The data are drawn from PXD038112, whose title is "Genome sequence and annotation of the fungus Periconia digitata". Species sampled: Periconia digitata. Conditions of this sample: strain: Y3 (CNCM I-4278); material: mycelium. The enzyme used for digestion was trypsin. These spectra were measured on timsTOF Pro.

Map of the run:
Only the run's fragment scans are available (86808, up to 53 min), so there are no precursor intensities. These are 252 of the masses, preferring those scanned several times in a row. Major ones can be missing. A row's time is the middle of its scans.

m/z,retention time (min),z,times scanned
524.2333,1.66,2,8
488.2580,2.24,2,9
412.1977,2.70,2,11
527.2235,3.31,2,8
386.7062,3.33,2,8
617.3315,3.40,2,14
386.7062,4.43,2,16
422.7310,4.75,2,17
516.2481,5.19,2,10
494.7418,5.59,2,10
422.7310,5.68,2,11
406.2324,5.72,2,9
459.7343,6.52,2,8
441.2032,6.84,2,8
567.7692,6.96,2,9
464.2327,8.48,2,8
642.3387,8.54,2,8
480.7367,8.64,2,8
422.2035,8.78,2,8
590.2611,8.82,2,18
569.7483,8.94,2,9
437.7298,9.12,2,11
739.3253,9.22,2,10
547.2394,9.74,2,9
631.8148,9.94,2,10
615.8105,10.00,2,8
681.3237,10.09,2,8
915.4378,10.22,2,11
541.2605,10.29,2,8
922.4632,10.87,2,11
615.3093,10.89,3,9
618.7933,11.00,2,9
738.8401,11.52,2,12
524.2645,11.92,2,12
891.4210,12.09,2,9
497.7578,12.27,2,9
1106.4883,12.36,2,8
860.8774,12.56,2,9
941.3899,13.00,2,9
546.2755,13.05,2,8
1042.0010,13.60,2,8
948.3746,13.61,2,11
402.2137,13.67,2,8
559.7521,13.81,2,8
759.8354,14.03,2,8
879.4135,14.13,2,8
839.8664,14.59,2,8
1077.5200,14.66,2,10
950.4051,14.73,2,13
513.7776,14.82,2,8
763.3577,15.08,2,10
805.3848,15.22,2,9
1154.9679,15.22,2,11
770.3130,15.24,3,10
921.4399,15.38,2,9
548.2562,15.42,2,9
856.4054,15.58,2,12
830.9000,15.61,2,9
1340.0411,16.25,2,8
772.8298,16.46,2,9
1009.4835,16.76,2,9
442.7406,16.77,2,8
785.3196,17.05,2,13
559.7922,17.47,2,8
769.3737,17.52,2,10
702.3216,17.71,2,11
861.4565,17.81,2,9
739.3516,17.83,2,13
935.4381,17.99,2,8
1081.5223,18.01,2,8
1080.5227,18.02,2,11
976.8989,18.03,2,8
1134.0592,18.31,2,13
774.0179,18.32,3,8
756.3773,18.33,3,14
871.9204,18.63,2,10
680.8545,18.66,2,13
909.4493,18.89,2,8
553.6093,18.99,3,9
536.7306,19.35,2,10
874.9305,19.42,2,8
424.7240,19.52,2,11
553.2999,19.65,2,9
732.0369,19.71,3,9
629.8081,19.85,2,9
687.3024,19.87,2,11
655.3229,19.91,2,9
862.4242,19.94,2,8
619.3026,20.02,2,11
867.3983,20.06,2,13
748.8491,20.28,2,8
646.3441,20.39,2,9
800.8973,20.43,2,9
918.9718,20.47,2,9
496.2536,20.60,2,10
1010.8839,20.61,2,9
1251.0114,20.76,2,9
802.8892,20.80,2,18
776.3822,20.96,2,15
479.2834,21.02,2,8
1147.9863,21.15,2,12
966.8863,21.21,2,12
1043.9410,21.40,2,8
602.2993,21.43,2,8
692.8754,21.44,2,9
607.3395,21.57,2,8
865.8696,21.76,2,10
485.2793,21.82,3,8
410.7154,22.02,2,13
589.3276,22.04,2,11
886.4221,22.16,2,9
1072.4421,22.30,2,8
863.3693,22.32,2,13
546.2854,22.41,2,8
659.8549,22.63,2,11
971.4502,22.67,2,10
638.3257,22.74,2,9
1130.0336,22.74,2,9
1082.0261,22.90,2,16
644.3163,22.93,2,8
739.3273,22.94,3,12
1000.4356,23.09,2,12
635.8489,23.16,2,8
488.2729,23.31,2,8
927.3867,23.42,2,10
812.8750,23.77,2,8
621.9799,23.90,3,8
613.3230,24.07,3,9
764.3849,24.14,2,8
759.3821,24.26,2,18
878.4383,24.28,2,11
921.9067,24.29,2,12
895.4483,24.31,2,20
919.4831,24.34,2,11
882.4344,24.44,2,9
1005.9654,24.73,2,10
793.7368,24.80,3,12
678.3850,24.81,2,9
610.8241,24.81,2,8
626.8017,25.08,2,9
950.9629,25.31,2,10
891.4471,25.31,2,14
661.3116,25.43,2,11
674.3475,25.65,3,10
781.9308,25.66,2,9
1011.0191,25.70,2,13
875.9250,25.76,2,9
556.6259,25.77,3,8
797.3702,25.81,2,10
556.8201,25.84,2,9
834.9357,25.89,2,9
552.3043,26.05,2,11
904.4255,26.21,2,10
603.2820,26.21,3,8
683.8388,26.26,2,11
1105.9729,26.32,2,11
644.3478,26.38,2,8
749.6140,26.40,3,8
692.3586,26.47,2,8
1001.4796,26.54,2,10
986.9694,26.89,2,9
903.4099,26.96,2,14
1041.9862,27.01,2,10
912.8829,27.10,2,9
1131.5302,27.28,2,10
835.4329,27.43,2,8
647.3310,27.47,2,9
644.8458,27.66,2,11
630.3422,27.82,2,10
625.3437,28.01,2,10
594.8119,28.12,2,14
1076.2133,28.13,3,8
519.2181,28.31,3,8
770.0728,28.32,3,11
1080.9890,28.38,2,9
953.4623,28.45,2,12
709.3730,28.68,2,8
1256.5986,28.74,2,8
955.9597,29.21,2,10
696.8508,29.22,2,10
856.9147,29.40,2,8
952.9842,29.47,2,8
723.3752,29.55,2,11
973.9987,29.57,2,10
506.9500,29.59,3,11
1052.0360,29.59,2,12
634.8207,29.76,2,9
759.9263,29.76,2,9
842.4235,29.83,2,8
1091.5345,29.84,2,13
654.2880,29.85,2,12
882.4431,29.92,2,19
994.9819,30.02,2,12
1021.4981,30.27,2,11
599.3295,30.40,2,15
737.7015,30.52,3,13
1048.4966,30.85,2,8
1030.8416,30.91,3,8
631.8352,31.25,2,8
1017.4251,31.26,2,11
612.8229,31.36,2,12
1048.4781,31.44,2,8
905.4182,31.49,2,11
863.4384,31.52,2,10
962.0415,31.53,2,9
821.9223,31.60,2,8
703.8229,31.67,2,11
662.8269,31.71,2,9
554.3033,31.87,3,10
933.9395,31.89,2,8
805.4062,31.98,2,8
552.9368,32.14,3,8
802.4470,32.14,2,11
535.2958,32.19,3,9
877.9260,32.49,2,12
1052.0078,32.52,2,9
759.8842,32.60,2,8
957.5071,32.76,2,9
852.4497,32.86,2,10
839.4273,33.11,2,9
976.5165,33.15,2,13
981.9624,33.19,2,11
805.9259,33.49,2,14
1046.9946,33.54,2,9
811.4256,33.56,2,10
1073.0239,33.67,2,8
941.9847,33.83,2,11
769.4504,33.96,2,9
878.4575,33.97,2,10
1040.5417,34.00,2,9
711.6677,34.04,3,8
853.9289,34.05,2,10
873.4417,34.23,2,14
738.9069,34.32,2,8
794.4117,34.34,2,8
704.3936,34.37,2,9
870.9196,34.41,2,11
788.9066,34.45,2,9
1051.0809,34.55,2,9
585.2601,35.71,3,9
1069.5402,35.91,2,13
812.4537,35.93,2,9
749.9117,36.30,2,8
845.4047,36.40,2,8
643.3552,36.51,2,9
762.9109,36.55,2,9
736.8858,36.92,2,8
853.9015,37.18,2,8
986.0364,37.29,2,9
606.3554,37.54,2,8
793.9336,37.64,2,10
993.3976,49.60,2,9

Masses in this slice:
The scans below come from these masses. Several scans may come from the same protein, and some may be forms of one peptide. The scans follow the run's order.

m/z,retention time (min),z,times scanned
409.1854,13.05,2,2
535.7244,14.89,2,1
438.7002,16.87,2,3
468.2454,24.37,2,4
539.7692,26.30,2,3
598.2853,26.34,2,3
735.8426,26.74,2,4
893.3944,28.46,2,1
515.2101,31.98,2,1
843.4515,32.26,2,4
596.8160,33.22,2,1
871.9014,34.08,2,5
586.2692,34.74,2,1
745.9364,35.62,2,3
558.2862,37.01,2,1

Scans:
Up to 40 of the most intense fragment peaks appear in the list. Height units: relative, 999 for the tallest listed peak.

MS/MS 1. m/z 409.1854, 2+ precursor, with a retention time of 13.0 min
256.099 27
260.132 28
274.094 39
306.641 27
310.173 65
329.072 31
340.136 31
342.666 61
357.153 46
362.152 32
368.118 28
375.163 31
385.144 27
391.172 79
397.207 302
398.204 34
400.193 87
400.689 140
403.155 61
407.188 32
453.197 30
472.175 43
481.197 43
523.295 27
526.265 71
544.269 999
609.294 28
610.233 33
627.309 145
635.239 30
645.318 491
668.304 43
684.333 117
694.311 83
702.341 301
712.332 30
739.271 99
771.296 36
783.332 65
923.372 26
Matched peaks:
- y_2, 310.173
- y_3, 397.207
- y_4, 544.269
- y_5, 645.318
- y_6, 702.341
- y_4-H2O, 526.265
- y_5-H2O, 627.309
- y_6-H2O, 684.333
- y_6-H2O++, 342.666
- b_4-H2O, 403.155
Possible peptides:
- DGTFSYK: very high

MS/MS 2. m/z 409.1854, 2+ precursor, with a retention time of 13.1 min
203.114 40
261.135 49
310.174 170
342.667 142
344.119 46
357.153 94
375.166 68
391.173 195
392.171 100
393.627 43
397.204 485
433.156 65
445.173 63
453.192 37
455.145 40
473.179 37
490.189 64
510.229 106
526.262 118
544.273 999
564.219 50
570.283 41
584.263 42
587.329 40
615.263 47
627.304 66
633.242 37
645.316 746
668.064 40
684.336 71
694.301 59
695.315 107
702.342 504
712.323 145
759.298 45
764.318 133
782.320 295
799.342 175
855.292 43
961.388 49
Same precursor as scan 1 and at about the same time. The peaks in common include scan 1's y_2, y_3, y_4, y_5 and y_6.
Matched peaks:
- y_2, 310.174
- y_3, 397.204
- y_4, 544.273
- y_5, 645.316
- y_6, 702.342
- y_4-H2O, 526.262
- y_5-H2O, 627.304
- y_6-H2O, 684.336
- y_6-H2O++, 342.667
- b_5-H2O, 490.189
Possible peptides:
- DGTFSYK: very high

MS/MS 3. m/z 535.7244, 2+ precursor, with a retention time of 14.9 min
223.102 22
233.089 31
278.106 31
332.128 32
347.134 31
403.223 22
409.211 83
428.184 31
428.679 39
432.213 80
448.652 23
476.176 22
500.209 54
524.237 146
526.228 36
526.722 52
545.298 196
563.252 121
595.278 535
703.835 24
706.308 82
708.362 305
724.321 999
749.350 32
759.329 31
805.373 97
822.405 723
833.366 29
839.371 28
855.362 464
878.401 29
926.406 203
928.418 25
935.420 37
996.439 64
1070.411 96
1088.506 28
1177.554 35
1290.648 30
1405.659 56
Matched peaks:
- y_3, 409.211
- y_4, 524.237
- y_5, 595.278
- y_6, 724.321
- y_7, 855.362
- y_7++, 428.184
- y_8, 926.406
- b_4, 347.134
- b_5, 476.176
- y_6-H2O, 706.308
- prec-H2O++, 526.722
Possible peptides:
- SGAMEADFSR: very high

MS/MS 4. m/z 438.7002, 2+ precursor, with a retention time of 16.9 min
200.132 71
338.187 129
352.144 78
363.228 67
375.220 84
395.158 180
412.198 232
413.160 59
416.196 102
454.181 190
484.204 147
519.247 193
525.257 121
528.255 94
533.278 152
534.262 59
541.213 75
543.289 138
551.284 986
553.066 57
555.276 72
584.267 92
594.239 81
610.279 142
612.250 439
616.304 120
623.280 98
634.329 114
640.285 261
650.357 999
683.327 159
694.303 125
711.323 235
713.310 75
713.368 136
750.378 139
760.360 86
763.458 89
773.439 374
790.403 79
Matched peaks:
- y_6, 551.284
- b_4, 413.160
- b_5, 484.204
- b_7, 640.285
- b_8, 711.323
- y_6-H2O, 533.278
- a_8, 683.327
Possible peptides:
- GMHSAVGAF: very high

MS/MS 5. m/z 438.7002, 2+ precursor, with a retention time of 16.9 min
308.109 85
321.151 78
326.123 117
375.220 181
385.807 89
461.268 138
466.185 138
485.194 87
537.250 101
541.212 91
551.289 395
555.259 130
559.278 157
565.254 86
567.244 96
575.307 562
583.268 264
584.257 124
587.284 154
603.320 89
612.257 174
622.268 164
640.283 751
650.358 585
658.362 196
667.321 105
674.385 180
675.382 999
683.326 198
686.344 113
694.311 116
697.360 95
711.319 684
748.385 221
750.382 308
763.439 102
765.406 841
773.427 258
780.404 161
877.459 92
Same precursor as scan 4 and at about the same time. The peaks in common include scan 4's b_7, b_8 and y_6.
Matched peaks:
- y_6, 551.289
- b_3, 326.123
- b_6, 583.268
- b_7, 640.283
- b_8, 711.319
- b_5-H2O, 466.185
- b_6-H2O, 565.254
- b_7-H2O, 622.268
- a_8, 683.326
Possible peptides:
- GMHSAVGAF: high

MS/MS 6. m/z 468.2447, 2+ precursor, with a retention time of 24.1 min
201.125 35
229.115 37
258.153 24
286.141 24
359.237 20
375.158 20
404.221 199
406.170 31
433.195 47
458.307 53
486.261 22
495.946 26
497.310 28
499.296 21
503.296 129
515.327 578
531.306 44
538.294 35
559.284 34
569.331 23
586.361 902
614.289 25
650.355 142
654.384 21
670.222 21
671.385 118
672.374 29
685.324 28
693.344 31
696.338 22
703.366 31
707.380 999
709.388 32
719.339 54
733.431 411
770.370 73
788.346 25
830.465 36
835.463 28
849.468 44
Matched peaks:
- y_3, 359.237
- y_4, 458.307
- y_5, 515.327
- y_6, 586.361
- y_7, 733.431
- y_6-NH3, 569.331
Possible peptides:
- SDFAGVLAR: very high

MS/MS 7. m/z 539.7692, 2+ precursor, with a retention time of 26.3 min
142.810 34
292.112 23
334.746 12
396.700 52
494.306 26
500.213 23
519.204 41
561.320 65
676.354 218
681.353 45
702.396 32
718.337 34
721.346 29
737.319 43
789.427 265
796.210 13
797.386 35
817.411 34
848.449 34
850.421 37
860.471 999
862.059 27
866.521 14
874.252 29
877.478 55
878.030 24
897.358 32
Matched peaks:
- y_5, 561.320
- y_6, 676.354
- y_7, 789.427
- y_8, 860.471
- b_7, 718.337
- b_8, 817.411
- b_5-H2O, 500.213
Possible peptides:
- SMAIDSIVDK: very high

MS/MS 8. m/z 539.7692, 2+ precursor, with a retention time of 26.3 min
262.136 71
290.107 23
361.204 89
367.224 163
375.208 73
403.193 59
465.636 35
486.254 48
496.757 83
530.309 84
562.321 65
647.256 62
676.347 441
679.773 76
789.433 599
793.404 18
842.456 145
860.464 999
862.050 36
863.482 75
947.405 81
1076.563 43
Same precursor as scan 7 and at about the same time. The peaks in common include that scan's y_6, y_7 and y_8.
Matched peaks:
- y_2, 262.136
- y_3, 361.204
- y_6, 676.347
- y_7, 789.433
- y_8, 860.464
- b_4, 403.193
- y_8-H2O, 842.456
Possible peptides:
- SMAIDSIVDK: very high

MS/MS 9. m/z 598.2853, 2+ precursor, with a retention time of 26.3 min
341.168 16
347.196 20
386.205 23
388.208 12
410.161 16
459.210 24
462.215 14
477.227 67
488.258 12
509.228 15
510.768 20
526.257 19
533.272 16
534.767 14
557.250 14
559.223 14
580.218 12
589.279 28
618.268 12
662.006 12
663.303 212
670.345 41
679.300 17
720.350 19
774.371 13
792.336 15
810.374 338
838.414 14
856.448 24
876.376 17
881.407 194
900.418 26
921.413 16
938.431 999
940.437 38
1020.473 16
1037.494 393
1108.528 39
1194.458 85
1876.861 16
Matched peaks:
- y_4, 477.227
- y_5, 663.303
- y_6, 810.374
- y_7, 881.407
- y_8, 938.431
- y_9, 1037.494
- y_10, 1108.528
- b_5, 386.205
- b_6, 533.272
- y_4-H2O, 459.210
- y_8-NH3, 921.413
- y_9-NH3, 1020.473
- prec-H2O++, 589.279
Possible peptides:
- SAVGAFWNTDK: very high

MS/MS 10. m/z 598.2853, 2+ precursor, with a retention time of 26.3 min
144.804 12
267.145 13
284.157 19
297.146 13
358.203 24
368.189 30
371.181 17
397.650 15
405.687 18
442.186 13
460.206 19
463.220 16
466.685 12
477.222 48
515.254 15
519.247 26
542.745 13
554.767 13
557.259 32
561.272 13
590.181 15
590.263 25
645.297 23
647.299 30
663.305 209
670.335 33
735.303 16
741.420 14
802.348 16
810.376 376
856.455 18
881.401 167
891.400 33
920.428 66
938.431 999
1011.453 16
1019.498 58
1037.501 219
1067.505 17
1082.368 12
The same precursor as scan 9 and at about the same time. Shared peaks include scan 9's y_4, y_5, y_6, y_7, y_8 and y_9.
Matched peaks:
- y_4, 477.222
- y_5, 663.305
- y_6, 810.376
- y_6++, 405.687
- y_7, 881.401
- y_8, 938.431
- y_9, 1037.501
- y_9++, 519.247
- y_10++, 554.767
- y_4-NH3, 460.206
- y_5-H2O, 645.297
- y_8-H2O, 920.428
- y_9-H2O, 1019.498
- b_4-H2O, 297.146
- b_5-H2O, 368.189
- b_6-H2O, 515.254
Possible peptides:
- SAVGAFWNTDK: very high

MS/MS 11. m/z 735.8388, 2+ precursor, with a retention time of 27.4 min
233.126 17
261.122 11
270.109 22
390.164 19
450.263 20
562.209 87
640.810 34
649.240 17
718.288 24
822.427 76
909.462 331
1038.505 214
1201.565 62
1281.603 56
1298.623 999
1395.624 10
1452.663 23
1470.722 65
Matched peaks:
- y_4, 450.263
- y_8, 822.427
- y_9, 909.462
- y_10, 1038.505
- y_11, 1201.565
- y_12, 1298.623
- b_3, 270.109
- b_5, 562.209
- b_6, 649.240
- y_12-NH3, 1281.603
- y_12-H2O++, 640.810
- y_13-H2O, 1395.624
- PY-CO internal, 233.126
- PY internal, 261.122
- PYE internal, 390.164
Possible peptides:
- GDPYESSDAVFGVK: high

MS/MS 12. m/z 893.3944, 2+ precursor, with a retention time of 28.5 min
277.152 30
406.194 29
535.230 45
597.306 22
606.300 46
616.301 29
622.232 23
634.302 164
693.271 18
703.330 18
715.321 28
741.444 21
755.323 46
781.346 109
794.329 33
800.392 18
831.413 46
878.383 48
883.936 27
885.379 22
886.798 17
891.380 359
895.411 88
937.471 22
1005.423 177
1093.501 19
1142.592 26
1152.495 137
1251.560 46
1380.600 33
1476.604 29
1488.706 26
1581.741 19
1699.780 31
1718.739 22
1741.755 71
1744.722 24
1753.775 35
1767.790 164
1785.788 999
Matched peaks:
- y_7, 794.329
- y_8, 891.380
- y_9, 1005.423
- y_10, 1152.495
- y_11, 1251.560
- y_12, 1380.600
- y_13++, 755.323
- b_2, 277.152
- b_3, 406.194
- b_4, 535.230
- b_5, 634.302
- b_7, 895.411
- b_9, 1093.501
- b_7-NH3, 878.383
- prec, 1785.788
Possible peptides:
- LYEEVFNPTGC[Carbamidomethyl]EEAK: very high

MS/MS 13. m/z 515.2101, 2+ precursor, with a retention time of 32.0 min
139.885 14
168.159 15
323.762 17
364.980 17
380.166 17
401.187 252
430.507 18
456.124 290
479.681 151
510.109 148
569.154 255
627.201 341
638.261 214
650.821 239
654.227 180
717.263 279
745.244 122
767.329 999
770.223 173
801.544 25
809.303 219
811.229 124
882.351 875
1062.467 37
Matched peaks:
- y_8, 882.351
Possible peptides:
- FSGFDDEGR: very low

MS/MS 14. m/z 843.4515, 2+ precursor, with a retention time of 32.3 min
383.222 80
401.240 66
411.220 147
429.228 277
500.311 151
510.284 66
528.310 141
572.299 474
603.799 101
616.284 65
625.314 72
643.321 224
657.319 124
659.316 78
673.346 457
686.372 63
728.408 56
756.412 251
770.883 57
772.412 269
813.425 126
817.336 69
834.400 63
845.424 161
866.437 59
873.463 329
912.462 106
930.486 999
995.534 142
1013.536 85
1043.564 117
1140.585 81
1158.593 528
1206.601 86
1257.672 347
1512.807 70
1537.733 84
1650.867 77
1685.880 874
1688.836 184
Matched peaks:
- y_5, 572.299
- y_6, 673.346
- y_7, 772.412
- y_8, 873.463
- y_9, 930.486
- y_10, 1043.564
- y_11, 1158.593
- y_12, 1257.672
- b_4, 429.228
- b_5, 528.310
- b_6, 643.321
- b_7, 756.412
- b_8, 813.425
- b_10, 1013.536
- y_9-H2O, 912.462
- y_11-H2O, 1140.585
- b_4-H2O, 411.220
- b_5-H2O, 510.284
- b_6-H2O, 625.314
- b_10-H2O, 995.534
- a_7, 728.408
- prec, 1685.880
Possible peptides:
- ESLVVDLGTVTPEQAK: very high

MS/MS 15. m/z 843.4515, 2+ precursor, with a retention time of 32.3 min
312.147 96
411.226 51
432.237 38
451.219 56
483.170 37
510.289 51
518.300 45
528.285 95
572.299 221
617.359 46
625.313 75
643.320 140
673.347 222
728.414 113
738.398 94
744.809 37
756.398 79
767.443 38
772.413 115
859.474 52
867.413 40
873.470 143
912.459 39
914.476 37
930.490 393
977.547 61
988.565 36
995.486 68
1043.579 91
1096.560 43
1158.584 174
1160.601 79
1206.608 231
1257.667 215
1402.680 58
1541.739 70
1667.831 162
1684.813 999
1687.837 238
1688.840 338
The same precursor as scan 14 and at about the same time. Recurring here: that scan's y_5, y_6, y_7, y_8, y_9, y_10, y_11 and y_12.
Matched peaks:
- y_5, 572.299
- y_6, 673.347
- y_7, 772.413
- y_8, 873.470
- y_9, 930.490
- y_10, 1043.579
- y_11, 1158.584
- y_12, 1257.667
- b_6, 643.320
- b_7, 756.398
- b_9, 914.476
- y_9-H2O, 912.459
- b_3-H2O, 312.147
- b_4-H2O, 411.226
- b_5-H2O, 510.289
- b_6-H2O, 625.313
- b_7-H2O, 738.398
- b_11-H2O, 1096.560
- a_7, 728.414
Possible peptides:
- ESLVVDLGTVTPEQAK: very high

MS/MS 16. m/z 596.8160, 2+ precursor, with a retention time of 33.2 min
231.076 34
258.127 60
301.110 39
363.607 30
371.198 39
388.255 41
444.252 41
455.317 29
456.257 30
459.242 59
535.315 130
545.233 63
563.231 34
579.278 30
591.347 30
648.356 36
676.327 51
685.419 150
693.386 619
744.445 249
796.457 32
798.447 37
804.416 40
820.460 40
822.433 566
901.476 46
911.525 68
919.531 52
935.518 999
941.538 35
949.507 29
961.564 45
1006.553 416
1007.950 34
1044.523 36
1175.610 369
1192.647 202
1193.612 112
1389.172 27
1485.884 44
Matched peaks:
- y_4, 388.255
- y_5, 535.315
- y_7, 693.386
- y_8, 822.433
- y_9, 935.518
- y_10, 1006.553
- b_2, 258.127
- y_8-H2O, 804.416
Possible peptides:
- WALEGTFGAIK: very high

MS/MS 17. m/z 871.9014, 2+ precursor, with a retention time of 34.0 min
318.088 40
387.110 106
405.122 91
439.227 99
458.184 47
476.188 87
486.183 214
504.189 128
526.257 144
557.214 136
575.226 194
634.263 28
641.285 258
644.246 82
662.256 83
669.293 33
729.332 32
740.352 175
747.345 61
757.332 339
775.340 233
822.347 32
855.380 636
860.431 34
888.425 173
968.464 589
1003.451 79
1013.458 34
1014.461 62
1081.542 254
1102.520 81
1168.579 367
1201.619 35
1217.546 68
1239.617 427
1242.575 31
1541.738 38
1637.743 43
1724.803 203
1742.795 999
Matched peaks: none
Possible peptides: no confident match

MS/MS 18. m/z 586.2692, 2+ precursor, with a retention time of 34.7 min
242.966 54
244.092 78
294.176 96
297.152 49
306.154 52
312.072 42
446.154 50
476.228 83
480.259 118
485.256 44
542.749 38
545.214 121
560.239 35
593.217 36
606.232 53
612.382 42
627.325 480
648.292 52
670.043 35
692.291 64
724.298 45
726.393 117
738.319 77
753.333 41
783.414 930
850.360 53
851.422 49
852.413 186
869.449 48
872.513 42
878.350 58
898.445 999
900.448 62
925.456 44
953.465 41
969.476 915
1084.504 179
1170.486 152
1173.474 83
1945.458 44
Matched peaks:
- y_2, 294.176
- y_3, 480.259
- y_4, 627.325
- y_5, 726.393
- y_6, 783.414
- y_7, 898.445
- y_8, 969.476
- y_9, 1084.504
- y_9++, 542.749
- b_5, 446.154
- b_6, 545.214
- b_7, 692.291
- b_8, 878.350
- y_8-H2O++, 476.228
- ADG internal, 244.092
Possible peptides:
- SDADGVFWFK: very high

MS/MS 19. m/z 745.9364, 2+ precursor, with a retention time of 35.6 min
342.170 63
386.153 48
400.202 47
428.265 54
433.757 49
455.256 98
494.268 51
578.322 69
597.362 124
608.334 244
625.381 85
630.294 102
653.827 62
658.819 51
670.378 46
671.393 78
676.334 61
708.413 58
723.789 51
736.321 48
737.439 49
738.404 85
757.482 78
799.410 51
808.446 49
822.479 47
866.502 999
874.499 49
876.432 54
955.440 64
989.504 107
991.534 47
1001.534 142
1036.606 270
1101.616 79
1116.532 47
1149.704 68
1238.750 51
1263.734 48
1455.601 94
Matched peaks:
- y_6, 670.378
- y_8, 866.502
- y_8++, 433.757
- y_10, 1036.606
- y_11, 1149.704
- y_12, 1263.734
- b_3, 342.170
- b_4, 455.256
- b_5-H2O, 494.268
- b_6-NH3, 608.334
Possible peptides:
- LNNLGIPVPGVEIR: high

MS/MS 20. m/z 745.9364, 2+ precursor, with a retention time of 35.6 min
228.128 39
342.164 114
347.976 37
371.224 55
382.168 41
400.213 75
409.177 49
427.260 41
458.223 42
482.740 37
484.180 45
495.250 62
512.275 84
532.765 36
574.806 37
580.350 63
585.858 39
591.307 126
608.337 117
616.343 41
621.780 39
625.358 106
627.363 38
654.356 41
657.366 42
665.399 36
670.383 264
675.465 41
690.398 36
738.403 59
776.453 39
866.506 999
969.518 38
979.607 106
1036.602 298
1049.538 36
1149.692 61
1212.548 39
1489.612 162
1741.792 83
Same precursor as scan 19 and at about the same time. Recurring here: that scan's y_6, y_8, y_10 and y_11.
Matched peaks:
- y_6, 670.383
- y_8, 866.506
- y_9, 979.607
- y_10, 1036.602
- y_11, 1149.692
- b_2, 228.128
- b_5, 512.275
- b_6, 625.358
- y_3-NH3, 400.213
- b_5-NH3, 495.250
- b_6-NH3, 608.337
Possible peptides:
- LNNLGIPVPGVEIR: high

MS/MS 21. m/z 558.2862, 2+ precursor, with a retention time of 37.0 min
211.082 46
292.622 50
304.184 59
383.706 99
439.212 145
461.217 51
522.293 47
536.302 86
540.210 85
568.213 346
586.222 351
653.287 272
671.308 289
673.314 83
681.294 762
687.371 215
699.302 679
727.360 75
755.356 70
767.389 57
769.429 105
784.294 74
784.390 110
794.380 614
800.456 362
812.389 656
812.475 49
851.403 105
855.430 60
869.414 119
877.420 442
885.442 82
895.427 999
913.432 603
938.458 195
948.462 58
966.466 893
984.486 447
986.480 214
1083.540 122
Matched peaks:
- y_3, 304.184
- b_5, 586.222
- b_6, 699.302
- b_7, 812.389
- b_8, 913.432
- b_5-H2O, 568.213
- b_6-H2O, 681.294
- b_7-H2O, 794.380
- b_8-H2O, 895.427
- b_9-H2O, 966.466
- a_6, 671.308
- a_7, 784.390
- a_8, 885.442
Possible peptides:
- EGFDHLITAL: very high

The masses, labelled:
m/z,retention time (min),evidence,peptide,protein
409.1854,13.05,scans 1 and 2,DGTFSYK,Dynein light chain (A0A9W4XNR5)
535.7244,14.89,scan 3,SGAMEADFSR,Alpha/beta hydrolase fold-3 domain-containing protein (A0A9W4UTE2)
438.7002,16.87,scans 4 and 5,GMHSAVGAF,Dynein light chain (A0A9W4XNR5)
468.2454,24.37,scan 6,SDFAGVLAR,Alpha/beta hydrolase fold-3 domain-containing protein (A0A9W4UTE2)
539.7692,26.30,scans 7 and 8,SMAIDSIVDK,DUF7896 domain-containing protein (A0A9W4XPF1)
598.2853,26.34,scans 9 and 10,SAVGAFWNTDK,Dynein light chain (A0A9W4XNR5)
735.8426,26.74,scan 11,GDPYESSDAVFGVK,"Hydroxyquinol 1,2-dioxygenase (A0A9W4XTQ8)"
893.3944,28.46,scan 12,LYEEVFNPTGC[Carbamidomethyl]EEAK,Alpha/beta hydrolase fold-3 domain-containing protein (A0A9W4UTE2)
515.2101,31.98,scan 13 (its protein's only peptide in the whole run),FSGFDDEGR (only a guess),"SnoaL-like domain-containing protein (A0A9W4U3W6), if the peptide is right (rests on one peptide)"
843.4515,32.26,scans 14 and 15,ESLVVDLGTVTPEQAK,"Hydroxyquinol 1,2-dioxygenase (A0A9W4XTQ8)"
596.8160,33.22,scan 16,WALEGTFGAIK,Uncharacterized protein (A0A9W4UKP5)
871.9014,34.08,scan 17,unassigned,-
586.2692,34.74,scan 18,SDADGVFWFK,"Hydroxyquinol 1,2-dioxygenase (A0A9W4XTQ8)"
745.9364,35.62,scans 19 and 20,LNNLGIPVPGVEIR,Uncharacterized protein (A0A9W4UKP5)
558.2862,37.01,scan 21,EGFDHLITAL,"Hydroxyquinol 1,2-dioxygenase (A0A9W4XTQ8)"

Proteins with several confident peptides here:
- Scans 1, 2, 4, 5, 9 and 10: 3 peptides of Dynein light chain (PDIGIT_LOCUS11806, A0A9W4XNR5). These scans cover residues 95-115 of its 135 residues.
- Scans 3, 6 and 12: 3 peptides of Alpha/beta hydrolase fold-3 domain-containing protein (PDIGIT_LOCUS13154, A0A9W4UTE2). These scans cover residues 126-134, 138-147 and 246-260 of its 346 residues.
- Scans 11, 14, 15, 18 and 21: 4 peptides of Hydroxyquinol 1,2-dioxygenase (PDIGIT_LOCUS13501, A0A9W4XTQ8). These scans cover residues 182-191, 230-239 and 243-272 of its 327 residues.
- Scans 16, 19 and 20: 2 peptides of Uncharacterized protein (PDIGIT_LOCUS9536, A0A9W4UKP5). These scans cover residues 596-606 and 836-849 of its 892 residues.